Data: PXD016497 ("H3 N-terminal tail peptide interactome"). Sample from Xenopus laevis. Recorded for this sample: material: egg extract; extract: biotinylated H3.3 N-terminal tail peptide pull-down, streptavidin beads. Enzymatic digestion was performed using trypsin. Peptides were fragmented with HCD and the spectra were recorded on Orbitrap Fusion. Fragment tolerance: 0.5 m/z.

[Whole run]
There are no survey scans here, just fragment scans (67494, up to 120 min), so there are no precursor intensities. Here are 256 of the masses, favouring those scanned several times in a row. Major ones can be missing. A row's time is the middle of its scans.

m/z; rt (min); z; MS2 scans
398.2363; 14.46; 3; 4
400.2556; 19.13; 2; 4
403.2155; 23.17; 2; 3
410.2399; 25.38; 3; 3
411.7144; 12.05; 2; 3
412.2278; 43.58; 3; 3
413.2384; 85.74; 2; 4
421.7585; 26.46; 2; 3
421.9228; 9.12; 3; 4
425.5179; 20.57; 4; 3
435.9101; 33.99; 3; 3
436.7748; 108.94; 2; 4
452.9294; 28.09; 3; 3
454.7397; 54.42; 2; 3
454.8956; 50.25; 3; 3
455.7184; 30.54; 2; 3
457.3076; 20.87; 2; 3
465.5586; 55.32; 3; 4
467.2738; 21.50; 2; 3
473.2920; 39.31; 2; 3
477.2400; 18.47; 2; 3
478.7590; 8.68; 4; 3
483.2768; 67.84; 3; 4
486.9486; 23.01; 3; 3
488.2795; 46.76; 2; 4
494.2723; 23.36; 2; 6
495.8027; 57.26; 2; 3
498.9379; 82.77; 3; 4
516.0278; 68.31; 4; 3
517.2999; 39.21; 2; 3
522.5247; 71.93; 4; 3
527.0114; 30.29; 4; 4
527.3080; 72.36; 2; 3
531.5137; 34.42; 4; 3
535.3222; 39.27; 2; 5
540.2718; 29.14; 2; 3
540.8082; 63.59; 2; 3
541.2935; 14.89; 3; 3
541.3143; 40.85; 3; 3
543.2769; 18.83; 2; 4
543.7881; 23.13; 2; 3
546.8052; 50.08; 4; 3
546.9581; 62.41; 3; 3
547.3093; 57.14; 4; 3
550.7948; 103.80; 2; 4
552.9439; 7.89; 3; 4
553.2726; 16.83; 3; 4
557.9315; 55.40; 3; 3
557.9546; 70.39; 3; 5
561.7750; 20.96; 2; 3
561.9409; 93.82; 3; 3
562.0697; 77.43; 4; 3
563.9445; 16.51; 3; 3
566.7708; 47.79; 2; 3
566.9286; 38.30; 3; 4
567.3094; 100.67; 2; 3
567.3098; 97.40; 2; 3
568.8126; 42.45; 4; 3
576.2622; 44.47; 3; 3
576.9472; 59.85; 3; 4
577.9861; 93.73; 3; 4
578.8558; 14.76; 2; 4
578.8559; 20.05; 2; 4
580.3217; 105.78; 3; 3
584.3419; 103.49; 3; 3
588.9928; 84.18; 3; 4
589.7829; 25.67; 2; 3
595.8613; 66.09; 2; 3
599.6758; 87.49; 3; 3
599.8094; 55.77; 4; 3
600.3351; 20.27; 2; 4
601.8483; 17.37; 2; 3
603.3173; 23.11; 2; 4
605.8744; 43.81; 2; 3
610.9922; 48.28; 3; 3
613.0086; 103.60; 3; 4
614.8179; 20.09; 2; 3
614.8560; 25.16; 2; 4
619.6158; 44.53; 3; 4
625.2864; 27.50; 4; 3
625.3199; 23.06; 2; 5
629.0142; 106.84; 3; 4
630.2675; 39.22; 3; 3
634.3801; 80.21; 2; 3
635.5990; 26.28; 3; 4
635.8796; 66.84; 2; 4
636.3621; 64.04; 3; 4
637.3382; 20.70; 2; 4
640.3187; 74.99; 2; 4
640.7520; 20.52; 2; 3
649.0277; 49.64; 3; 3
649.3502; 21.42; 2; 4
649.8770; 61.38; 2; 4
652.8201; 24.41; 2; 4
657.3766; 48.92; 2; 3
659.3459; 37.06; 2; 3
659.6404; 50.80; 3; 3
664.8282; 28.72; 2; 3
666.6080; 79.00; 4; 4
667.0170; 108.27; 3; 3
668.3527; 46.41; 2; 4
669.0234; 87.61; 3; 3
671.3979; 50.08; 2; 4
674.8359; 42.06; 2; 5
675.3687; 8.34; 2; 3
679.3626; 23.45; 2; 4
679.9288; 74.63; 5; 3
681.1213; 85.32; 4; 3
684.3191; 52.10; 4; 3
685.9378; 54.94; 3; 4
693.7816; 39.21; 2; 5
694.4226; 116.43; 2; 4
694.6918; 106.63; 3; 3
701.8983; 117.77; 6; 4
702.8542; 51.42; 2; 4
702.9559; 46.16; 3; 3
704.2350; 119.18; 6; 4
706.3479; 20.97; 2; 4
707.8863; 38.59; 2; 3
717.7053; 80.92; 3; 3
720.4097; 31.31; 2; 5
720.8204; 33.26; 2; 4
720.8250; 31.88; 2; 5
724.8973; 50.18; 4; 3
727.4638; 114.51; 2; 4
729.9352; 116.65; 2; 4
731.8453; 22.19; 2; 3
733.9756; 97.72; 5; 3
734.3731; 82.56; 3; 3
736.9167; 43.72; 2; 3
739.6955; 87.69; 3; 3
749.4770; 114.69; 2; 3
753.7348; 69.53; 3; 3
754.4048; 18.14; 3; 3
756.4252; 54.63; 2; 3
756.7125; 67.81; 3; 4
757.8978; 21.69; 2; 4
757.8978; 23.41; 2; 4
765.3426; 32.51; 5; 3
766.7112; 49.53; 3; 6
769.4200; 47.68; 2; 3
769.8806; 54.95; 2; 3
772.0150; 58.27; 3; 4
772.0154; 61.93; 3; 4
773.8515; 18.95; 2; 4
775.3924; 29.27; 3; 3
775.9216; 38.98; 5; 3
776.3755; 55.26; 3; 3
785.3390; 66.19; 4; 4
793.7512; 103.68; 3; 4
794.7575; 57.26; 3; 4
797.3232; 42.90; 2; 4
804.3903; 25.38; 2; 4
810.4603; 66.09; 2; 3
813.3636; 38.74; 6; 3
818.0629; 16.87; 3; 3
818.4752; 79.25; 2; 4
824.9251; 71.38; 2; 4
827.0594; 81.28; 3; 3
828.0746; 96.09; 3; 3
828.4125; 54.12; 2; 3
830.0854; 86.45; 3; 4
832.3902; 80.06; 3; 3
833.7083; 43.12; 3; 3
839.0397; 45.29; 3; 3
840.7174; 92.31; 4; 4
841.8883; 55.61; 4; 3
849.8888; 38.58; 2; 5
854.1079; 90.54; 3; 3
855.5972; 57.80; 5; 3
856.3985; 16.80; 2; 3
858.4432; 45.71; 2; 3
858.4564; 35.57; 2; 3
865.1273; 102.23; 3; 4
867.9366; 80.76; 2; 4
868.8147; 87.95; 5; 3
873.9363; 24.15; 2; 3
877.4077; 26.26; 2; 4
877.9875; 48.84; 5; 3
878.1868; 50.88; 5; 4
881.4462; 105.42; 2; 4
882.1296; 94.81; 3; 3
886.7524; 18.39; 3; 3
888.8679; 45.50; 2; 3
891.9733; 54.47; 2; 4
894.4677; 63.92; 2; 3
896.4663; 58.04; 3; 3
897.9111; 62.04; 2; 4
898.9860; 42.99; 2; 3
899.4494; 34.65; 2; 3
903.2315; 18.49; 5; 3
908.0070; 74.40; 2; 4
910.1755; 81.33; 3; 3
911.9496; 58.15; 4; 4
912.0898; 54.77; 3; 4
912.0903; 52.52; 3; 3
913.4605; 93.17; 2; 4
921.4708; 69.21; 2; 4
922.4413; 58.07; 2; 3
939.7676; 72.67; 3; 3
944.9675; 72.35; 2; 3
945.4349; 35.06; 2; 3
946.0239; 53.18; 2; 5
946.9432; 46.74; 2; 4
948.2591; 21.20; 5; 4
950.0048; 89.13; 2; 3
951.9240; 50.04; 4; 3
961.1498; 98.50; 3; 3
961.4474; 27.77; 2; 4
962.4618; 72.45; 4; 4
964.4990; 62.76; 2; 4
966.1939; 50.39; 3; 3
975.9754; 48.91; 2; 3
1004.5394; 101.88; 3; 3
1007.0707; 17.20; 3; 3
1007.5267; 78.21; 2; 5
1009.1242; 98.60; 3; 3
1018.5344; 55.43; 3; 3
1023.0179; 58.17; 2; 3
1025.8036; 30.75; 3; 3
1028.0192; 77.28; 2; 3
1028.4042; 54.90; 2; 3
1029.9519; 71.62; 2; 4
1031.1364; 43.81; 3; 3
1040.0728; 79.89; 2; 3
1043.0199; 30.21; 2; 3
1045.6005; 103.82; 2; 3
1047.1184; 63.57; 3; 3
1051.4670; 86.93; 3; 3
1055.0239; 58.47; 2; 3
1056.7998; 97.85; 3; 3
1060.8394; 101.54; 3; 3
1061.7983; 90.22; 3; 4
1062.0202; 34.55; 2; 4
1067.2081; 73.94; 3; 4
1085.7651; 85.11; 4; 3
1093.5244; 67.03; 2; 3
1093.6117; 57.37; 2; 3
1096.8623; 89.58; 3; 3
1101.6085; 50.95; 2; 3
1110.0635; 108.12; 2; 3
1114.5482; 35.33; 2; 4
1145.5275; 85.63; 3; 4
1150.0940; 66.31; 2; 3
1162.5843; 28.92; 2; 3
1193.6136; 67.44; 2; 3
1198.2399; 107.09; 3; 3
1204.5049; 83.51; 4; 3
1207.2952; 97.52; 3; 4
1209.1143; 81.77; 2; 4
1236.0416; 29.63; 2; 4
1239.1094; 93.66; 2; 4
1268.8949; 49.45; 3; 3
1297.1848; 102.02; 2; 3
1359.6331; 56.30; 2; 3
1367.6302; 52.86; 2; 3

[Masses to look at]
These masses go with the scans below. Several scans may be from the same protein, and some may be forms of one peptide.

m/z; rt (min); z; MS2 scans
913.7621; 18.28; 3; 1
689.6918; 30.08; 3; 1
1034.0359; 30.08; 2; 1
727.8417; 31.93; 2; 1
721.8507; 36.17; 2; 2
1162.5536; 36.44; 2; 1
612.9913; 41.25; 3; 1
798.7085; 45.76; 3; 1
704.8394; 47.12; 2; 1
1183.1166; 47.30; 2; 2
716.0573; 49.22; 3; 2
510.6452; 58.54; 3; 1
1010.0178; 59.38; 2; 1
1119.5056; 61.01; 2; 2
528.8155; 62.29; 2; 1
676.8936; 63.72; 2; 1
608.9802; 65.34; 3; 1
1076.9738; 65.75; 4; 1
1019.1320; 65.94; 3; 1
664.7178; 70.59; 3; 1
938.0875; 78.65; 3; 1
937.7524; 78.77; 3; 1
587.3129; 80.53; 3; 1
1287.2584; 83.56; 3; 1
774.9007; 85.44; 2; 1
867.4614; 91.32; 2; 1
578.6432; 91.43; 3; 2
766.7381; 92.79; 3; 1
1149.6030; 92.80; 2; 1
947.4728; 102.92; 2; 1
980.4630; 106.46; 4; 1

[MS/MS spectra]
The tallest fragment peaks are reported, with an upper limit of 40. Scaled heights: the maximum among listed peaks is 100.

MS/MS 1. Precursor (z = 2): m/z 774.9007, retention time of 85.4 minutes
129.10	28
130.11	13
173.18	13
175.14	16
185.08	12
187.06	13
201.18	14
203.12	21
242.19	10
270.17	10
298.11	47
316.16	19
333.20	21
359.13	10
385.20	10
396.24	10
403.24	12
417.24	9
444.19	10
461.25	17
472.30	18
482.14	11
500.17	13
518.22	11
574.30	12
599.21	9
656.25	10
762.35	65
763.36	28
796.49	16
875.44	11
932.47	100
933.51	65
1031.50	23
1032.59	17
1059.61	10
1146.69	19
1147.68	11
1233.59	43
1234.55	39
Proposed peptide: DSISDVGIGMLQSVK
Assignment confidence: 99%
Source protein: Alkylglycerone-phosphate synthase (agps.S, A0A8J1LZF1)
Ion assignments: 129.10 (y1-H2O) | 175.14 (a2) | 185.08 (b2-H2O) | 203.12 (b2) | 298.11 (b3-H2O) | 316.16 (b3) | 333.20 (y3) | 385.20 (b4-H2O) | 403.24 (b4) | 444.19 (y4-NH3) | 461.25 (y4) | 500.17 (b5-H2O) | 518.22 (b5) | 574.30 (y5) | 599.21 (b6-H2O) | 656.25 (b7-H2O) | 762.35 (y7) | 763.36 (y7 13C) | 875.44 (y8) | 932.47 (y9) | 933.51 (y9 13C) | 1031.50 (y10) | 1032.59 (y10 13C) | 1146.69 (y11) | 1147.68 (y11 13C) | 1233.59 (y12) | 1234.55 (y12 13C)

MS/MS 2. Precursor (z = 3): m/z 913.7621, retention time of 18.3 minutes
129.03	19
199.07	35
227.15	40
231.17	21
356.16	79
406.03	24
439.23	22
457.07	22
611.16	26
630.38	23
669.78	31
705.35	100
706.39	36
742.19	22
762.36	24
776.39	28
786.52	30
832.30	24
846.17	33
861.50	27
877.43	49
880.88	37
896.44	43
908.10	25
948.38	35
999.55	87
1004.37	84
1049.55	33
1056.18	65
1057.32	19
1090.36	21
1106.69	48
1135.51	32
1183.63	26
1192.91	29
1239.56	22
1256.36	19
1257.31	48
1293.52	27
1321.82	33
Proposed peptide: PEETATLSTGTEKTEDTATAPSTSADK
Assignment confidence: 99%
Source protein: Nuclear autoantigenic sperm protein (XELAEV_18023070mg, A0A974D3F5)
Ion assignments: 129.03 (y1-H2O) | 199.07 (a2) | 227.15 (b2) | 356.16 (b3) | 439.23 (b4-H2O or y9++) | 457.07 (b4) | 705.35 (y7) | 706.39 (y7 13C) | 762.36 (y15++) | 776.39 (y8) | 846.17 (b16++) | 877.43 (y9) | 896.44 (b17++) | 908.10 (precursor-H2O+++) | 948.38 (y10) | 999.55 (y20++) | 1049.55 (y11) | 1056.18 (y21++) | 1106.69 (y22++) | 1183.63 (y24-H2O++) | 1192.91 (y24++) | 1239.56 (b25++) | 1257.31 (y25++) | 1293.52 (y13) | 1321.82 (y26++)

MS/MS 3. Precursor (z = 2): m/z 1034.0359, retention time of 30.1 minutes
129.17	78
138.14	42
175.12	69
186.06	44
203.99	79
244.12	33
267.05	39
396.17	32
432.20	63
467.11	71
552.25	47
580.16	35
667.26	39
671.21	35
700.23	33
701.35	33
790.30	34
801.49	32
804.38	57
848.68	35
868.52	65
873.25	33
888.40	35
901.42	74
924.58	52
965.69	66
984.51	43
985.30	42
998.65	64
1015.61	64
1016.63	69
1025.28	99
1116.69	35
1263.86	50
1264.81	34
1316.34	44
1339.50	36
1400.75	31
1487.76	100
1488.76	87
Proposed peptide: HEEAISHFTQSVGVIEKR
Assignment confidence: 99%
Source protein: Nuclear autoantigenic sperm protein (XELAEV_18023070mg, A0A974D3F5)
Ion assignments: 175.12 (y1) | 267.05 (b2) | 396.17 (b3) | 432.20 (y3) | 467.11 (b4) | 552.25 (a5) | 580.16 (b5) | 667.26 (b6) | 804.38 (b7) | 901.42 (y16++) | 965.69 (y17++) | 1015.61 (y9) | 1025.28 (precursor-H2O++) | 1116.69 (y10) | 1263.86 (y11) | 1264.81 (y11 13C) | 1400.75 (y12) | 1487.76 (y13) | 1488.76 (y13 13C)

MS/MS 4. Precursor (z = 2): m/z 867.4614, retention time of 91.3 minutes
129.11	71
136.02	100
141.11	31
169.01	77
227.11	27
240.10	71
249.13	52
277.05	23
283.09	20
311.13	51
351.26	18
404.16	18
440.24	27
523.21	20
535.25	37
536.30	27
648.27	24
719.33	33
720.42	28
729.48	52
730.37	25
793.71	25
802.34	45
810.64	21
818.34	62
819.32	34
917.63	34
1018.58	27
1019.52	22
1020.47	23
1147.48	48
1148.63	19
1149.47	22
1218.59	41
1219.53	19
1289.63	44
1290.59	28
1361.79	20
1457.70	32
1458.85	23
Proposed peptide: LYPAAAETVVAIMAEGK
Assignment confidence: 99%
Source protein: Malignant T-cell-amplified sequence 1-B (mcts1-b, Q6NRJ7)
Ion assignments: 129.11 (y1-H2O) | 136.02 (Y immonium) | 249.13 (a2) | 277.05 (b2) | 404.16 (y4) | 535.25 (y5) | 648.27 (y6) | 719.33 (y7) | 729.48 (y15++) | 818.34 (y8) | 819.32 (y8 13C) | 917.63 (y9) | 1018.58 (y10) | 1019.52 (y10 13C) | 1147.48 (y11) | 1148.63 (y11 13C) | 1218.59 (y12) | 1219.53 (y12 13C) | 1289.63 (y13) | 1290.59 (y13 13C) | 1457.70 (y15) | 1458.85 (y15 13C)

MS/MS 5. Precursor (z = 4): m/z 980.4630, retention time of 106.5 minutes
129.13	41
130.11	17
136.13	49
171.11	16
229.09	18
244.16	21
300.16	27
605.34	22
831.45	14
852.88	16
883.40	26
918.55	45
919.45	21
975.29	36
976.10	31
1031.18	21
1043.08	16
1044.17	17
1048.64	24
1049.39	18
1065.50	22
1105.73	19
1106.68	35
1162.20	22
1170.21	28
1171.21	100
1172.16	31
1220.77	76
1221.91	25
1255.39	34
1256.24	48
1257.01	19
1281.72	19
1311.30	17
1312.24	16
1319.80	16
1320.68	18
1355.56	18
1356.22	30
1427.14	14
Proposed peptide: LGEVSTESENYAQAVEDFLACLDIQKEHLEEHDR with an M+1 precursor
Assignment confidence: 85%
Source protein: Nuclear autoantigenic sperm protein (XELAEV_18023070mg, A0A974D3F5)
Ion assignments: 136.13 (Y immonium) | 171.11 (b2) | 300.16 (b3) | 605.34 (b11++) | 831.45 (y13++ or y21-H2O+++) | 883.40 (y14++) | 918.55 (y15++) | 975.29 (y16++) | 1048.64 (y17++) | 1255.39 (y21++) | 1319.80 (y22++) | 1320.68 (y10) | 1355.56 (y23++)

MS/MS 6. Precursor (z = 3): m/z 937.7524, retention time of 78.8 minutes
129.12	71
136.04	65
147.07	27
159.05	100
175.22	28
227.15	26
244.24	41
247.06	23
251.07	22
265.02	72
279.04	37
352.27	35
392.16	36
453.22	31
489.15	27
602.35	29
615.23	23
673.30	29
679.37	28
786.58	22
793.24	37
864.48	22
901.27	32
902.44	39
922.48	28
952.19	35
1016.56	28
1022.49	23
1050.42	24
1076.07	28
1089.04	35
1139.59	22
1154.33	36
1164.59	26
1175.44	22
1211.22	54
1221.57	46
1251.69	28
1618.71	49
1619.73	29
Proposed peptide: EYWDYEAHVPNWGNQEDYQLVR
Assignment confidence: 90%
Source protein: non-specific serine/threonine protein kinase (csnk2a2.S, A0A1L8GF13)
Ion assignments: 136.04 (Y immonium) | 147.07 (b2++) | 159.05 (W immonium) | 175.22 (y1) | 265.02 (a2) | 793.24 (y6) | 922.48 (y7) | 1050.42 (y8) | 1164.59 (y9) | 1175.44 (b9-H2O) | 1221.57 (y10) | 1618.71 (y13) | 1619.73 (y13 13C)

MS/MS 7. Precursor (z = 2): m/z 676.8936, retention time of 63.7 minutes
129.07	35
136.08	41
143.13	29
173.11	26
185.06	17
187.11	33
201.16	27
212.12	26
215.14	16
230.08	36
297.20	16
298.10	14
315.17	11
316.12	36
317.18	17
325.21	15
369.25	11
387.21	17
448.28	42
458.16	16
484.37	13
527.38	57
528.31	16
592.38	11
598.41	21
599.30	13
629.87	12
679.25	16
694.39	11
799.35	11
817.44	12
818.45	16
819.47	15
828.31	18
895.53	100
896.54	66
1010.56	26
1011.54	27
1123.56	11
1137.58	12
Proposed peptide: AASLDPSLAPLVAK
Assignment confidence: 99%
Source protein: AH receptor-interacting protein (aip.L, A0A1L8FKJ6)
Ion assignments: 129.07 (y1-H2O) | 143.13 (b2) | 201.16 (y2-NH3) | 212.12 (b3-H2O) | 230.08 (b3) | 315.17 (a4) | 317.18 (y3) | 325.21 (b4-H2O) | 448.28 (y9++) | 458.16 (b5) | 527.38 (y5) | 528.31 (y5 13C) | 598.41 (y6) | 694.39 (y7-NH3) | 895.53 (y9) | 896.54 (y9 13C) | 1010.56 (y10) | 1123.56 (y11)

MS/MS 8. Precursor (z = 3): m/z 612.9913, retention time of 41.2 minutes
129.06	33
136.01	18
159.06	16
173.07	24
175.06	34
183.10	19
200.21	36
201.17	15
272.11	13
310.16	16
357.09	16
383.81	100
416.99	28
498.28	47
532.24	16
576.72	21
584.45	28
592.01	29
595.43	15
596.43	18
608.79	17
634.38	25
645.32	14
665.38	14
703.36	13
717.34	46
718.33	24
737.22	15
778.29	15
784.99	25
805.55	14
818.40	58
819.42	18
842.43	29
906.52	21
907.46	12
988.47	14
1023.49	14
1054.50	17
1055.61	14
Proposed peptide: NLTAHIQAGITGQDLER
Assignment confidence: 99%
Source protein: Alkylglycerone-phosphate synthase (agps.S, A0A8J1LZF1)
Ion assignments: 175.06 (y1) | 200.21 (a2) | 532.24 (y4) | 717.34 (y6) | 718.33 (y6 13C) | 778.29 (b7) | 805.55 (y15++) | 818.40 (y7) | 819.42 (y7 13C) | 906.52 (b9) | 907.46 (b9 13C) | 988.47 (y9)

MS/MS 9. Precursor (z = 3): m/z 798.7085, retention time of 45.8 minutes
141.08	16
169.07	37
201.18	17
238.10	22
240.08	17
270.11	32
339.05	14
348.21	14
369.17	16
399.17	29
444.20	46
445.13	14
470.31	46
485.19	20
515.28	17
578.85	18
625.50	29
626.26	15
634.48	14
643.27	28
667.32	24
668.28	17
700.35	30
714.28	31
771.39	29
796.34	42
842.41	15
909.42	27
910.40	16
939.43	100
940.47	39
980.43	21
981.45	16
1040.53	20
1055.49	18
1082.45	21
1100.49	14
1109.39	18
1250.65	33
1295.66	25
Proposed peptide: REIPEDESVTEEAIENYNTR
Assignment confidence: 90%
Source protein: N-acetylneuraminate-9-phosphate synthase (nans.S, Q6IRP2)
Ion assignments: 399.17 (b3) | 578.85 (b10++) | 634.48 (b11-H2O++) | 643.27 (b11++) | 667.32 (y5) | 796.34 (y6) | 909.42 (y7) | 910.40 (y7 13C) | 939.43 (b8-NH3) | 940.47 (b8-NH3 13C) | 980.43 (y8) | 981.45 (y8 13C) | 1055.49 (b9) | 1109.39 (y9)

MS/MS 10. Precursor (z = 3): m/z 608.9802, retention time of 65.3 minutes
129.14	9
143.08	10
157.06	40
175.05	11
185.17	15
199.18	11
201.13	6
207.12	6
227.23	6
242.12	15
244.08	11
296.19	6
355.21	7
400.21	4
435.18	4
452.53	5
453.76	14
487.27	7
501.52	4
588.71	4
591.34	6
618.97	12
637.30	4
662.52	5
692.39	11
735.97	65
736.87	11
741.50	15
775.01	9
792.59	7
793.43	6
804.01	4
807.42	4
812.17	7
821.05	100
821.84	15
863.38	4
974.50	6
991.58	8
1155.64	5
Proposed peptide: AIGISFSQDAEDRIFR
Assignment confidence: 99%
Source protein: Alkylglycerone-phosphate synthase (agps.S, A0A8J1LZF1)
Ion assignments: 157.06 (a2 or y1-H2O) | 175.05 (y1) | 185.17 (b2) | 242.12 (b3) | 296.19 (y4++) | 355.21 (b4) | 435.18 (y3) | 453.76 (y7++) | 591.34 (y4) | 618.97 (y10++) | 692.39 (y11++) | 735.97 (y12++) | 792.59 (y13++) | 821.05 (y14++)

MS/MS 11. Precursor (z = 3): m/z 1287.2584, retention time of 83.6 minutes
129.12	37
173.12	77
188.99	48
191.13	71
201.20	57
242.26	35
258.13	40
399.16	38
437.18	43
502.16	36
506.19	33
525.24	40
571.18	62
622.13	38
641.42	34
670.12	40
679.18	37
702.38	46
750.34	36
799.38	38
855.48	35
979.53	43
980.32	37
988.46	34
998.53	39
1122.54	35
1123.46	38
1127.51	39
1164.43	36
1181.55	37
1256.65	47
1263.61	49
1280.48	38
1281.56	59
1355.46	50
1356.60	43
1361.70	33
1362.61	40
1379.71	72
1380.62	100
Proposed peptide: QEPVANGAGNGDAVVPTNEEVEKAEEVSMETATVESTA
Assignment confidence: 60%
Source protein: Nuclear autoantigenic sperm protein (XELAEV_18023070mg, A0A974D3F5), if the peptide is right
Ion assignments: 191.13 (y2) | 258.13 (b2) | 437.18 (b4-NH3) | 506.19 (y5) | 525.24 (b5) | 750.34 (b8-NH3) | 1181.55 (b13) | 1263.61 (b14-NH3) | 1280.48 (b14) | 1281.56 (precursor-H2O+++) | 1361.70 (b15-H2O) | 1362.61 (b15-NH3) | 1379.71 (b15)

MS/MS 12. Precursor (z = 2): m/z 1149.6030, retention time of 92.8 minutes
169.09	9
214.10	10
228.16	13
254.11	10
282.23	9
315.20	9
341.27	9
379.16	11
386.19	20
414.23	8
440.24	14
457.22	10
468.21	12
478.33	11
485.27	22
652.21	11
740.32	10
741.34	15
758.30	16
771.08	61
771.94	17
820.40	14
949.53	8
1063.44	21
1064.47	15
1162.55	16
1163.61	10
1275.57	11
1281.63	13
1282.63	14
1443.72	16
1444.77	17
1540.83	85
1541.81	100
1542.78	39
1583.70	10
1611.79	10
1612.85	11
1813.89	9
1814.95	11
Proposed peptide: ASLNVSDAPPALVNEGFLQDIK
Assignment confidence: 90%
Source protein: Alkylglycerone-phosphate synthase (agps.S, A0A8J1LZF1)
Ion assignments: 254.11 (b3-H2O) | 386.19 (b4) | 457.22 (a5) | 468.21 (b5-NH3) | 485.27 (b5) | 740.32 (b8-H2O) | 741.34 (b8-NH3) | 758.30 (b8) | 771.08 (y14++) | 820.40 (y7) | 949.53 (y8) | 1063.44 (y9) | 1064.47 (y9 13C) | 1162.55 (y10) | 1163.61 (y10 13C) | 1275.57 (y11) | 1443.72 (y13) | 1444.77 (y13 13C) | 1540.83 (y14) | 1541.81 (y14 13C) | 1611.79 (y15) | 1612.85 (y15 13C) | 1813.89 (y17) | 1814.95 (y17 13C)

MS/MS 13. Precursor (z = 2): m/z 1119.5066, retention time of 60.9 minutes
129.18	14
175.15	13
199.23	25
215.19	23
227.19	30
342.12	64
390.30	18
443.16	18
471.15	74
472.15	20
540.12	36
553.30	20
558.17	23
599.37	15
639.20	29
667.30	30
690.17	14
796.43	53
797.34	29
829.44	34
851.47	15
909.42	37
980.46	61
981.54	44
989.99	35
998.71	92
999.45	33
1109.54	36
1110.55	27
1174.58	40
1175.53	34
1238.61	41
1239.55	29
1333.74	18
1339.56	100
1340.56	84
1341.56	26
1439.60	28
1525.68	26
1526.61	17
Compared with scan 9, the neutral mass is about 156.11 Da lighter. Shared peaks include that scan's y5, y6, y7, y8 and y9.
Proposed peptide: EIPEDESVTEEAIENYNTR
Assignment confidence: 99%
Source protein: N-acetylneuraminate-9-phosphate synthase (nans.S, Q6IRP2)
Ion assignments: 175.15 (y1) | 215.19 (a2) | 390.30 (y3) | 553.30 (y4) | 667.30 (y5) | 796.43 (y6) | 797.34 (y6 13C) | 909.42 (y7) | 980.46 (y8) | 981.54 (y8 13C) | 998.71 (y17++) | 1109.54 (y9) | 1238.61 (y10) | 1239.55 (y10 13C) | 1339.56 (y11) | 1340.56 (y11 13C) | 1525.68 (y13) | 1526.61 (y13 13C)

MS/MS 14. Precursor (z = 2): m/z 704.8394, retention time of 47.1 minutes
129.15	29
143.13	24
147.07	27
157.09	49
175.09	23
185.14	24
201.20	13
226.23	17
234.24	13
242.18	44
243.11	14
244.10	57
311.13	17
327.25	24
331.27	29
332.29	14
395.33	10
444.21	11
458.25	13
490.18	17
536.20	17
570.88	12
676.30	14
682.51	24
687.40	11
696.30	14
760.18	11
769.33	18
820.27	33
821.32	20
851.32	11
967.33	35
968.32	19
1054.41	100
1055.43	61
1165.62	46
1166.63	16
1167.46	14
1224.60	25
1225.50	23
Against scan 10, this peptide measures about 416.25 Da lighter. Shared peaks include scan 10's b2, b3 and y1.
Proposed peptide: AIGISFSQDAEDR
Assignment confidence: 99%
Source protein: Alkylglycerone-phosphate synthase (agps.S, A0A8J1LZF1)
Ion assignments: 157.09 (a2 or y1-H2O) | 175.09 (y1) | 185.14 (b2) | 242.18 (b3) | 327.25 (a4) | 490.18 (y4) | 676.30 (b7) | 820.27 (y7) | 821.32 (y7 13C) | 967.33 (y8) | 968.32 (y8 13C) | 1054.41 (y9) | 1055.43 (y9 13C) | 1167.46 (y10) | 1224.60 (y11) | 1225.50 (y11 13C)

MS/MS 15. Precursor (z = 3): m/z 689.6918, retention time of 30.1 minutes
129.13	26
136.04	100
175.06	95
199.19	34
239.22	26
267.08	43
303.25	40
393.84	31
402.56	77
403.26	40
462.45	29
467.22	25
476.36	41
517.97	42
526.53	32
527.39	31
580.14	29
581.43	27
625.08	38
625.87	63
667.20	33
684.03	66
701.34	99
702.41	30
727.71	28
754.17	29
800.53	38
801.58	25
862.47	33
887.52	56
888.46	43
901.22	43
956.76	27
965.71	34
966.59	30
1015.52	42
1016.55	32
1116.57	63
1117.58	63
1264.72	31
Same neutral mass as scan 3, at another charge and at about the same time. Recurring here: scan 3's b4, b5, b6, y1, y9, y10, y16++ and y17++.
Proposed peptide: HEEAISHFTQSVGVIEKR
Assignment confidence: 99%
Source protein: Nuclear autoantigenic sperm protein (XELAEV_18023070mg, A0A974D3F5)
Ion assignments: 175.06 (y1) | 267.08 (b2) | 303.25 (y2) | 402.56 (b7++) | 467.22 (b4) | 476.36 (b8++) | 526.53 (b9++) | 580.14 (b5) | 667.20 (b6) | 701.34 (y6) | 702.41 (y6 13C) | 800.53 (y7) | 801.58 (y7 13C) | 887.52 (y8) | 901.22 (y16++) | 956.76 (y17-H2O++ or y17-NH3++) | 965.71 (y17++) | 1015.52 (y9) | 1016.55 (y9 13C) | 1116.57 (y10)

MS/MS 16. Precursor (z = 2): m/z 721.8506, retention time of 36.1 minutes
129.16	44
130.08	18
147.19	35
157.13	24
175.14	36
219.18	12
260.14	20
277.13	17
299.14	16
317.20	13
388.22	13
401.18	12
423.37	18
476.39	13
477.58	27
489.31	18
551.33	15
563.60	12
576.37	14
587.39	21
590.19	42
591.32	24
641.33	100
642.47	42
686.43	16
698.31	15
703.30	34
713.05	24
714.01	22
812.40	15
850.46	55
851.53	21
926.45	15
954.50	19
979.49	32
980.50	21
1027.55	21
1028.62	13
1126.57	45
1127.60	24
Proposed peptide: VGSGDTNNFQYLK
Assignment confidence: 99%
Source protein: N-acetylneuraminate-9-phosphate synthase (nans.S, Q6IRP2)
Ion assignments: 129.16 (a2) | 147.19 (y1) | 157.13 (b2) | 260.14 (y2) | 388.22 (a5) | 423.37 (y3) | 489.31 (a6) | 551.33 (y4) | 698.31 (y5) | 713.05 (precursor-H2O++) | 812.40 (y6) | 926.45 (y7) | 1027.55 (y8) | 1028.62 (y8 13C)

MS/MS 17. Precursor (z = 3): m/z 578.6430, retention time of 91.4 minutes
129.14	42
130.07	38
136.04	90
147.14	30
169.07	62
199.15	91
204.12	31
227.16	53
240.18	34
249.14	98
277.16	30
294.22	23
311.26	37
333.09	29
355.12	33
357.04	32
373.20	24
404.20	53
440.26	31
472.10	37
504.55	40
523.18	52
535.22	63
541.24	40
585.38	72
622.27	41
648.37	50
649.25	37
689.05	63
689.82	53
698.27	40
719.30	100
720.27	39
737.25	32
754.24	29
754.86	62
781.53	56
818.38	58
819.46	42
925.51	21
The same neutral mass as scan 4, at another charge and at about the same time. The peaks in common include that scan's b2, y4, y5, y6, y7 and y8.
Proposed peptide: LYPAAAETVVAIMAEGK
Assignment confidence: 99%
Source protein: Malignant T-cell-amplified sequence 1-B (mcts1-b, Q6NRJ7)
Ion assignments: 136.04 (Y immonium) | 147.14 (y1) | 204.12 (y2) | 249.14 (a2) | 277.16 (b2) | 294.22 (b6++) | 333.09 (y3) | 404.20 (y4) | 535.22 (y5) | 648.37 (y6) | 719.30 (y7) | 720.27 (y7 13C) | 818.38 (y8)

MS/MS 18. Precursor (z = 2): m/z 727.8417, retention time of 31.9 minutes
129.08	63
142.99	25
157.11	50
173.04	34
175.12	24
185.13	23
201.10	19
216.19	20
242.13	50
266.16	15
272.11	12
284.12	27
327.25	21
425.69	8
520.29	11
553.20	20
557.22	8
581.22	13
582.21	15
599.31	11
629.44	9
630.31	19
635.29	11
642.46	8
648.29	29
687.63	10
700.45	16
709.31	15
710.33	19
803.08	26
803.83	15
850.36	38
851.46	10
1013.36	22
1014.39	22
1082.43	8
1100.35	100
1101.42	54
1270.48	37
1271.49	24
Proposed peptide: AIGISYSQDTEDR
Assignment confidence: 99%
Source protein: a variant or close relative of Alkylglycerone-phosphate synthase (agps.S, A0A8J1LZF1)
Ion assignments: 157.11 (a2 or y1-H2O) | 175.12 (y1) | 185.13 (b2) | 242.13 (b3) | 272.11 (y2-H2O) | 327.25 (a4) | 425.69 (y7++) | 520.29 (y4) | 635.29 (y5) | 850.36 (y7) | 851.46 (y7 13C) | 1013.36 (y8) | 1082.43 (y9-H2O) | 1100.35 (y9) | 1101.42 (y9 13C) | 1270.48 (y11) | 1271.49 (y11 13C)

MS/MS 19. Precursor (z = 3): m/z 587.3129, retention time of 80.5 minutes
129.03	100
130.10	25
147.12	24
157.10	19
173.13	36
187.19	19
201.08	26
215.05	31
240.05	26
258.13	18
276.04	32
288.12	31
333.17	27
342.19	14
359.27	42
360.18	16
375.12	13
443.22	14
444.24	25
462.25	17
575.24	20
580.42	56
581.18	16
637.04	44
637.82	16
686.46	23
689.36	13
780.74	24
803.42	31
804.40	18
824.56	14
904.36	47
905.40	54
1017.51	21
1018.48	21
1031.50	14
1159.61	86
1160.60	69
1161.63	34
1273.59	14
Proposed peptide: LSGMVLPALREWMEK
Assignment confidence: 98%
Source protein: Alkylglycerone-phosphate synthase (agps.S, A0A8J1LZF1)
Ion assignments: 129.03 (y1-H2O) | 147.12 (y1) | 173.13 (a2) | 201.08 (b2) | 240.05 (b3-H2O) | 258.13 (b3) | 276.04 (y2) | 575.24 (y4-H2O or b11-H2O++) | 580.42 (y9++) | 637.04 (y10++) | 686.46 (y11++) | 780.74 (y13++) | 1159.61 (y9) | 1160.60 (y9 13C)

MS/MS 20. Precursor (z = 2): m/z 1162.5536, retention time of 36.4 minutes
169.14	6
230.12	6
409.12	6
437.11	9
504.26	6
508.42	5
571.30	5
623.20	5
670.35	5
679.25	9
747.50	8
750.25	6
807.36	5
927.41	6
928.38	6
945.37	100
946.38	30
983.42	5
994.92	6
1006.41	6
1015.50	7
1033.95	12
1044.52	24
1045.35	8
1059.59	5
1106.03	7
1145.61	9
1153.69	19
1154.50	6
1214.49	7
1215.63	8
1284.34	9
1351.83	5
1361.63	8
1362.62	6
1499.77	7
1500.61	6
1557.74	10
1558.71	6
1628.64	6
Proposed peptide: QEPVANGAGNGDAVVPTNEEVEK
Assignment confidence: 90%
Source protein: Nuclear autoantigenic sperm protein (XELAEV_18023070mg, A0A974D3F5)
Ion assignments: 230.12 (a2) | 437.11 (b4-NH3) | 504.26 (y4) | 508.42 (b5-NH3) | 679.25 (b7-NH3) | 747.50 (y6) | 750.25 (b8-NH3) | 807.36 (b9-NH3) | 927.41 (y8-H2O) | 928.38 (y8-NH3) | 945.37 (y8) | 946.38 (y8 13C) | 1033.95 (y21++) | 1044.52 (y9) | 1045.35 (y9 13C) | 1153.69 (precursor-H2O++) | 1214.49 (y11) | 1361.63 (b15-H2O) | 1557.74 (y15) | 1558.71 (y15 13C) | 1628.64 (y16)

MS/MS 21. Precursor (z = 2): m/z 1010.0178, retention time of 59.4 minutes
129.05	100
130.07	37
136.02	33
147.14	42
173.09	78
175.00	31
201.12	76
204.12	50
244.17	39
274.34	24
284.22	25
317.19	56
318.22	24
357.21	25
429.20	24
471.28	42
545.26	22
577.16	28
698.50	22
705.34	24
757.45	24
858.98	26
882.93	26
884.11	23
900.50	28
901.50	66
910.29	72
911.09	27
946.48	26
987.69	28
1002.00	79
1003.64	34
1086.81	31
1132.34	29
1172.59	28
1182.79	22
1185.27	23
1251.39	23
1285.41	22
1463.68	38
Proposed peptide: TVIDDSSESGKPMELIIGK
Assignment confidence: 90%
Source protein: AH receptor-interacting protein (aip.L, A0A1L8FKJ6)
Ion assignments: 129.05 (y1-H2O) | 147.14 (y1) | 173.09 (a2) | 201.12 (b2) | 204.12 (y2) | 317.19 (y3) | 429.20 (b4) | 900.50 (y8) | 910.29 (y17++) | 1002.00 (precursor-NH3++) | 1172.59 (y11)

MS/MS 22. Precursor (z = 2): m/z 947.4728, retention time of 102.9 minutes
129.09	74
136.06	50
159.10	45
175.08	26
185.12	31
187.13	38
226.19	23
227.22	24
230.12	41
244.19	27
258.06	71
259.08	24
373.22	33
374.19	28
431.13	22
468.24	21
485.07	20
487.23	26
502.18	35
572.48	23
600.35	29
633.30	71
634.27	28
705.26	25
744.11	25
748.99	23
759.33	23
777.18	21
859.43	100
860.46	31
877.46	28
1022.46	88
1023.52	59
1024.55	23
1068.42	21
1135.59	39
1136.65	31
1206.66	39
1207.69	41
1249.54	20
Proposed peptide: AWEDWAIYPEPYLIK
Assignment confidence: 99%
Source protein: U2 snRNP-associated SURP motif-containing protein (u2surp.L, A0A8J0VHL8)
Ion assignments: 129.09 (y1-H2O) | 136.06 (Y immonium) | 159.10 (W immonium) | 230.12 (a2) | 258.06 (b2) | 373.22 (y3) | 485.07 (b4-NH3) | 502.18 (b4) | 633.30 (y5) | 634.27 (y5 13C) | 759.33 (b6) | 859.43 (y7) | 860.46 (y7 13C) | 1022.46 (y8) | 1023.52 (y8 13C) | 1135.59 (y9) | 1136.65 (y9 13C) | 1206.66 (y10)

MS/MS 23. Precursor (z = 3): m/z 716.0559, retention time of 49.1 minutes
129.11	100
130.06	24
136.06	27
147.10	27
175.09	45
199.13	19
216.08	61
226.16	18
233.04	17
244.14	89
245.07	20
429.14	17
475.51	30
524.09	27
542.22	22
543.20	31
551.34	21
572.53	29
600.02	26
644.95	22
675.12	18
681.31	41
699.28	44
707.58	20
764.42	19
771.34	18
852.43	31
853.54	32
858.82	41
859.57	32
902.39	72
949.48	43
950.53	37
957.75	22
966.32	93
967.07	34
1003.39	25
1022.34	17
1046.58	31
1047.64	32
Proposed peptide: SQQSSSERLPPPPVILGEPK
Assignment confidence: 99%
Source protein: U2 snRNP-associated SURP motif-containing protein (u2surp.L, A0A8J0VHL8)
Ion assignments: 129.11 (y1-H2O) | 147.10 (y1) | 216.08 (b2) | 226.16 (y2-H2O) | 244.14 (y2) | 475.51 (y9++) | 524.09 (y10++) | 542.22 (b10-NH3++ or b10-H2O++) | 543.20 (y5) | 572.53 (y11++) | 771.34 (y14++) | 852.43 (y8) | 858.82 (b16++ or y16++) | 902.39 (y17++) | 949.48 (y9) | 966.32 (y18++) | 1003.39 (b9) | 1046.58 (y10)

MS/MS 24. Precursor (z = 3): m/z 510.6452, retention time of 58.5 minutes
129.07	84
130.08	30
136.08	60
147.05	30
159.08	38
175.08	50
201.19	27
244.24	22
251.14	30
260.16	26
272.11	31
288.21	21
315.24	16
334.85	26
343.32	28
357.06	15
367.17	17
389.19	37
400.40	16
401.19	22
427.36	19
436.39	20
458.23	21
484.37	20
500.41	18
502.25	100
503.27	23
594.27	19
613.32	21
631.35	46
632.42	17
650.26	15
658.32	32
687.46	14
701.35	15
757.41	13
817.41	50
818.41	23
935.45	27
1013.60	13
Proposed peptide: KFKLPVWETIIR
Assignment confidence: 99%
Source protein: AH receptor-interacting protein (aip.L, A0A1L8FKJ6)
Ion assignments: 159.08 (W immonium) | 175.08 (y1) | 201.19 (y3++) | 288.21 (y2) | 357.06 (b6++) | 400.40 (y6-H2O++) | 401.19 (y3) | 484.37 (y4-H2O) | 502.25 (y4) | 503.27 (y4 13C) | 631.35 (y5) | 632.42 (y5 13C) | 701.35 (y11++) | 817.41 (y6) | 818.41 (y6 13C) | 1013.60 (y8)

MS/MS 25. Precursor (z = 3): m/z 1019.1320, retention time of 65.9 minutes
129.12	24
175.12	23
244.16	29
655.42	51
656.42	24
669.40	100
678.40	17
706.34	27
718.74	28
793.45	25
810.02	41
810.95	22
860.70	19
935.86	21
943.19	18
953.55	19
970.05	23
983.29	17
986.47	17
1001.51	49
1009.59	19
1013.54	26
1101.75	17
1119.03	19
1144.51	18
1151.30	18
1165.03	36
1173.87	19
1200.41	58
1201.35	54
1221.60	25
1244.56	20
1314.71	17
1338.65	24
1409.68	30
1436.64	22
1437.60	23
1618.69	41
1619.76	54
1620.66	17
Proposed peptide: SREYWDYEAHVPNWGNQEDYQLVR with an M+1 precursor
Assignment confidence: 90%
Source protein: non-specific serine/threonine protein kinase (csnk2a2.S, A0A1L8GF13)
Ion assignments: 175.12 (y1) | 244.16 (b2) | 669.40 (b10++) | 678.40 (y5) | 718.74 (b11++) | 793.45 (y6) | 810.02 (y13++) | 1200.41 (b9) | 1201.35 (b9 13C) | 1221.60 (y10) | 1436.64 (b11) | 1437.60 (b11 13C) | 1618.69 (y13)

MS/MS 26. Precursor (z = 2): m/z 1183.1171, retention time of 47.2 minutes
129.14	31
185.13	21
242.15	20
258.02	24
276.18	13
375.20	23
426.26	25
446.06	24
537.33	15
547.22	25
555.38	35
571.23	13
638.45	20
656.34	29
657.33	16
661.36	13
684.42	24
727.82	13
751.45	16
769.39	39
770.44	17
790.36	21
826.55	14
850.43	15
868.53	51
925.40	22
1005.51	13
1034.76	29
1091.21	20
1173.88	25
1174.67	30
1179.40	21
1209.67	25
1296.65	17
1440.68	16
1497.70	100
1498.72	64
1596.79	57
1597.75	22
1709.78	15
Proposed peptide: IALKETLVGGSSGFSQENTAVEK
Assignment confidence: 99%
Source protein: Nuclear autoantigenic sperm protein (XELAEV_18023070mg, A0A974D3F5)
Ion assignments: 129.14 (y1-H2O) | 185.13 (b2) | 258.02 (y2-H2O) | 276.18 (y2) | 375.20 (y3) | 426.26 (b4) | 446.06 (y4) | 537.33 (b5-H2O) | 547.22 (y5) | 555.38 (b5) | 638.45 (b6-H2O) | 656.34 (b6) | 657.33 (b6 13C) | 661.36 (y6) | 751.45 (b7-H2O) | 769.39 (b7) | 770.44 (b7 13C) | 790.36 (y7) | 850.43 (b8-H2O) | 868.53 (b8) | 925.40 (b9) | 1005.51 (y9) | 1034.76 (y20++) | 1091.21 (y21++) | 1173.88 (precursor-H2O++) | 1209.67 (y11) | 1296.65 (y12) | 1440.68 (y14) | 1497.70 (y15) | 1498.72 (y15 13C) | 1596.79 (y16) | 1597.75 (y16 13C) | 1709.78 (y17)

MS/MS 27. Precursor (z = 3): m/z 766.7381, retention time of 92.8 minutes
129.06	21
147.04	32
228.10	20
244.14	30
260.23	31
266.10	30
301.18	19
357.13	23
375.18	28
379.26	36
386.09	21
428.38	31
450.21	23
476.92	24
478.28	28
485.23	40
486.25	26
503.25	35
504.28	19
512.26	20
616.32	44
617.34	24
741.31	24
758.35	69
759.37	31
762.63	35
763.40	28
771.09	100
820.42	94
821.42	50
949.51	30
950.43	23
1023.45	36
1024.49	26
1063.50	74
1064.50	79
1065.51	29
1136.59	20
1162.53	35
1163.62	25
The same neutral mass as scan 12, at another charge and at about the same time. The peaks in common include that scan's b4, b5, b8, y7, y8, y9, y10 and y14++.
Proposed peptide: ASLNVSDAPPALVNEGFLQDIK
Assignment confidence: 99%
Source protein: Alkylglycerone-phosphate synthase (agps.S, A0A8J1LZF1)
Ion assignments: 129.06 (y1-H2O) | 147.04 (y1) | 244.14 (a3) | 260.23 (y2) | 357.13 (y3-H2O) | 375.18 (y3) | 386.09 (b4) | 428.38 (b9++) | 476.92 (b10++) | 485.23 (b5) | 503.25 (y4) | 512.26 (b11++) | 616.32 (y5) | 741.31 (b8-NH3) | 758.35 (b8) | 759.37 (b8 13C) | 763.40 (y6) | 771.09 (y14++) | 820.42 (y7) | 821.42 (y7 13C) | 949.51 (y8) | 950.43 (y8 13C) | 1023.45 (b11) | 1024.49 (b11 13C) | 1063.50 (y9) | 1136.59 (b12) | 1162.53 (y10) | 1163.62 (y10 13C)

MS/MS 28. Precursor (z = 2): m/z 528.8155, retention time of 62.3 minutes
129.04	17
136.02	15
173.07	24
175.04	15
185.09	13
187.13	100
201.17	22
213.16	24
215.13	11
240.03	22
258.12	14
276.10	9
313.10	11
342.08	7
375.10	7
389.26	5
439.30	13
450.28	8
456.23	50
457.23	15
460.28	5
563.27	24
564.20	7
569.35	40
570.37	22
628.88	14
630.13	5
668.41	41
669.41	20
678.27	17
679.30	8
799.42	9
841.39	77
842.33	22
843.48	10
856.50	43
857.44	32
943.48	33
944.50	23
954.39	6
Compared with scan 19, this peptide measures about 703.30 Da lighter. The peaks in common include scan 19's b2 and b3. Moved by the same mass: that scan's y9 to 456.23 (y4 here).
Proposed peptide: LSGMVLPALR
Assignment confidence: 99%
Source protein: Alkylglycerone-phosphate synthase (agps.S, A0A8J1LZF1)
Ion assignments: 173.07 (a2) | 175.04 (y1) | 201.17 (b2) | 240.03 (b3-H2O) | 258.12 (b3) | 342.08 (y3-NH3) | 389.26 (b4) | 439.30 (y4-NH3) | 456.23 (y4) | 457.23 (y4 13C) | 460.28 (a5) | 569.35 (y5) | 668.41 (y6) | 669.41 (y6 13C) | 799.42 (y7) | 856.50 (y8) | 943.48 (y9) | 944.50 (y9 13C)

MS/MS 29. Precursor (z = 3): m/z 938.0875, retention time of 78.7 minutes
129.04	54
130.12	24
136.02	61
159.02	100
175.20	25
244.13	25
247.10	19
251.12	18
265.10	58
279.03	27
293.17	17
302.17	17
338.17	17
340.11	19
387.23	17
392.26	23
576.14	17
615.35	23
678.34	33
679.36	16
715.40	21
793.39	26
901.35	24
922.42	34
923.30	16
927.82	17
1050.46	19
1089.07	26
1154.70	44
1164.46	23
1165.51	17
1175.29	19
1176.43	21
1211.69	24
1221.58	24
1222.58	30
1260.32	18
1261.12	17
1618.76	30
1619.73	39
Proposed peptide: EYWDYEAHVPNWGNQEDYQLVR with an M+1 precursor
Assignment confidence: 99%
Source protein: non-specific serine/threonine protein kinase (csnk2a2.S, A0A1L8GF13)
Ion assignments: 136.02 (Y immonium) | 159.02 (W immonium) | 175.20 (y1) | 265.10 (a2) | 293.17 (b2) | 387.23 (y3) | 576.14 (b4-H2O) | 678.34 (y5) | 679.36 (y5 13C) | 793.39 (y6) | 922.42 (y7) | 923.30 (y7 13C) | 927.82 (y15++) | 1050.46 (y8) | 1164.46 (y9) | 1176.43 (b9-NH3) | 1221.58 (y10) | 1260.32 (y20++) | 1618.76 (y13)

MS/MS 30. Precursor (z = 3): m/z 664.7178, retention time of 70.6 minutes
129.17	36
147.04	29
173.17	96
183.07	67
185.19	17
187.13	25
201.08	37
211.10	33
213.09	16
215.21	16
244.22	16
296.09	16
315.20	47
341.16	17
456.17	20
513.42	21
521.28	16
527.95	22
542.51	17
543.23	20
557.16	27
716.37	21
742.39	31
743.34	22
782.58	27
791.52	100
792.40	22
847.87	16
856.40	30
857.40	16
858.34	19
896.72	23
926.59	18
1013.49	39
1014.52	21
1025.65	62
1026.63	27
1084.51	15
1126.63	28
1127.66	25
Proposed peptide: SLPLPDDKTPLVNQITLK
Assignment confidence: 90%
Source protein: MGC52698 protein (utp4.L, Q7ZYP5)
Ion assignments: 147.04 (y1) | 173.17 (a2) | 183.07 (b2-H2O) | 201.08 (b2) | 513.42 (y9++) | 527.95 (y14+++) | 716.37 (y6) | 782.58 (y14-H2O++) | 791.52 (y14++) | 847.87 (y15++) | 896.72 (y16++) | 1025.65 (y9) | 1026.63 (y9 13C) | 1126.63 (y10) | 1127.66 (y10 13C)

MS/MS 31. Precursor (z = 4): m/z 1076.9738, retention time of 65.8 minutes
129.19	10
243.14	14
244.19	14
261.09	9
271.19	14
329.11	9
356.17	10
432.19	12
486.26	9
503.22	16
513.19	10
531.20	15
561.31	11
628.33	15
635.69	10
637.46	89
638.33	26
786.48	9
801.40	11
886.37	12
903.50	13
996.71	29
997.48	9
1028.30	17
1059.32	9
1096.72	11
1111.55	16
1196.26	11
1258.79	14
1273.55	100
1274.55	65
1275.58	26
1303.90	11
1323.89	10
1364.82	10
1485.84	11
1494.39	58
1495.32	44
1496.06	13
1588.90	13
Proposed peptide: MENGVLGNALEGMPEDEEEGEKEEDANIPSADNLDEKER with an M+2 precursor
Assignment confidence: 35%
Alternative assignments: MENGVLGN(+0.98)ALEGMPEDEEEGEKEEDANIPSADNLDEKER with an M+1 precursor (confidence 25%); MENGVLGNALEGMPEDEEEGEKEEDAN(+0.98)IPSADNLDEKER with an M+1 precursor (confidence 20%); MEN(+0.98)GVLGNALEGMPEDEEEGEKEEDANIPSADNLDEKER with an M+1 precursor (confidence 5%)
Source protein: Nuclear autoantigenic sperm protein (XELAEV_18023070mg, A0A974D3F5)
Ion assignments under the best match: 243.14 (b2-H2O) | 261.09 (b2) | 432.19 (y3) | 503.22 (a5) | 513.19 (b5-H2O) | 531.20 (b5) | 561.31 (y4) | 637.46 (y11++) | 786.48 (y14++) | 886.37 (b9) | 903.50 (y7) | 996.71 (y26+++) | 1059.32 (y28+++) | 1111.55 (b11-NH3) | 1273.55 (y11) | 1274.55 (y11 13C) | 1323.89 (y23++) | 1494.39 (y26++)

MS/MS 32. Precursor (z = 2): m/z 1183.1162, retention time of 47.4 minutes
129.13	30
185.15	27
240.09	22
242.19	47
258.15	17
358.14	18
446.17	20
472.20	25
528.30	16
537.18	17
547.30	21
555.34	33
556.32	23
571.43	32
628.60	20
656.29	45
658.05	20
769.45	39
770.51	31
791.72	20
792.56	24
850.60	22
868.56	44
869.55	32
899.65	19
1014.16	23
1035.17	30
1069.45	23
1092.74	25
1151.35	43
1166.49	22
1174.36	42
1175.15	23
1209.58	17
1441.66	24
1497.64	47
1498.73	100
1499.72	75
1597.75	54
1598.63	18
Same precursor as scan 26 and at about the same time. Recurring here: scan 26's b5, b6, b7, b8, y4, y5, y11 and y15.
Proposed peptide: IALKETLVGGSSGFSQENTAVEK
Assignment confidence: 90%
Source protein: Nuclear autoantigenic sperm protein (XELAEV_18023070mg, A0A974D3F5)
Ion assignments: 129.13 (y1-H2O) | 185.15 (b2) | 258.15 (y2-H2O) | 358.14 (y3-NH3) | 446.17 (y4) | 537.18 (b5-H2O) | 547.30 (y5) | 555.34 (b5) | 656.29 (b6) | 769.45 (b7) | 850.60 (b8-H2O) | 868.56 (b8) | 1069.45 (b11) | 1174.36 (precursor-H2O++) | 1209.58 (y11) | 1497.64 (y15)

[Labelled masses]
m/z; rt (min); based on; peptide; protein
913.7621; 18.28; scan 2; PEETATLSTGTEKTEDTATAPSTSADK; Nuclear autoantigenic sperm protein (A0A974D3F5)
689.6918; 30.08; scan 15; HEEAISHFTQSVGVIEKR; Nuclear autoantigenic sperm protein (A0A974D3F5)
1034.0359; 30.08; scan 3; HEEAISHFTQSVGVIEKR; Nuclear autoantigenic sperm protein (A0A974D3F5)
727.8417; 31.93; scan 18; AIGISYSQDTEDR; a variant or close relative of agps.S
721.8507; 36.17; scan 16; VGSGDTNNFQYLK; nans.S
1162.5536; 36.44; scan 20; QEPVANGAGNGDAVVPTNEEVEK; Nuclear autoantigenic sperm protein (A0A974D3F5)
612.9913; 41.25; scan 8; NLTAHIQAGITGQDLER; agps.S
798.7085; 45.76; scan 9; REIPEDESVTEEAIENYNTR; nans.S
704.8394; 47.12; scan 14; AIGISFSQDAEDR; agps.S
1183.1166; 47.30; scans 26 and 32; IALKETLVGGSSGFSQENTAVEK; Nuclear autoantigenic sperm protein (A0A974D3F5)
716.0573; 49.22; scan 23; SQQSSSERLPPPPVILGEPK; u2surp.L
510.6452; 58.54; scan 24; KFKLPVWETIIR; aip.L
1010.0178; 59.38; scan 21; TVIDDSSESGKPMELIIGK; aip.L
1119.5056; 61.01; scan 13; EIPEDESVTEEAIENYNTR; nans.S
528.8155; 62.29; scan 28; LSGMVLPALR; agps.S
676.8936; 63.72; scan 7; AASLDPSLAPLVAK; aip.L
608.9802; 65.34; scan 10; AIGISFSQDAEDRIFR; agps.S
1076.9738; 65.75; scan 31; MENGVLGNALEGMPEDEEEGEKEEDANIPSADNLDEKER with an M+2 precursor (uncertain); Nuclear autoantigenic sperm protein (A0A974D3F5)
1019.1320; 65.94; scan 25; SREYWDYEAHVPNWGNQEDYQLVR with an M+1 precursor; csnk2a2.S
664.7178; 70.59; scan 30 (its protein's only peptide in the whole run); SLPLPDDKTPLVNQITLK; utp4.L (rests on one peptide)
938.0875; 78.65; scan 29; EYWDYEAHVPNWGNQEDYQLVR with an M+1 precursor; csnk2a2.S
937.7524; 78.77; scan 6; EYWDYEAHVPNWGNQEDYQLVR; csnk2a2.S
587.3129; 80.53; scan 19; LSGMVLPALREWMEK; agps.S
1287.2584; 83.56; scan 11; QEPVANGAGNGDAVVPTNEEVEKAEEVSMETATVESTA (uncertain); Nuclear autoantigenic sperm protein (A0A974D3F5), if the peptide is right
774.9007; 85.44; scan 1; DSISDVGIGMLQSVK; agps.S
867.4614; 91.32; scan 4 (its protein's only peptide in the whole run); LYPAAAETVVAIMAEGK; mcts1-b (rests on one peptide)
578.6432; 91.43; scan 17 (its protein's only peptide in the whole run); LYPAAAETVVAIMAEGK; mcts1-b (rests on one peptide)
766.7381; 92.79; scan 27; ASLNVSDAPPALVNEGFLQDIK; agps.S
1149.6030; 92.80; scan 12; ASLNVSDAPPALVNEGFLQDIK; agps.S
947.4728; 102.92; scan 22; AWEDWAIYPEPYLIK; u2surp.L
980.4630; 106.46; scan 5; LGEVSTESENYAQAVEDFLACLDIQKEHLEEHDR with an M+1 precursor; Nuclear autoantigenic sperm protein (A0A974D3F5)

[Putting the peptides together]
- Scans 1, 8, 10, 12, 14, 18, 19, 27 and 28: 8 peptides of Alkylglycerone-phosphate synthase (agps.S, A0A8J1LZF1) or of its close relatives.
- Scans 2, 3, 5, 15, 20, 26, 31 and 32: 6 peptides of Nuclear autoantigenic sperm protein (XELAEV_18023070mg, A0A974D3F5). These scans cover residues 2-28, 96-134, 370-403, 422-439, 491-513 and 554-576 of its 591 residues. Scan 11 may belong here too.
- Scans 6, 25 and 29: 2 peptides of non-specific serine/threonine protein kinase (csnk2a2.S, A0A1L8GF13). These scans cover residues 21-44 of its 349 residues.
- Scans 7, 21 and 24: 3 peptides of AH receptor-interacting protein (aip.L, A0A1L8FKJ6). These scans cover residues 47-77 and 290-303 of its 328 residues.
- Scans 9, 13 and 16: 3 peptides of N-acetylneuraminate-9-phosphate synthase (nans.S, Q6IRP2). These scans cover residues 132-144 and 337-356 of its 359 residues.
- Scans 22 and 23: 2 peptides of U2 snRNP-associated SURP motif-containing protein (u2surp.L, A0A8J0VHL8). These scans cover residues 124-143 and 613-627 of its 982 residues.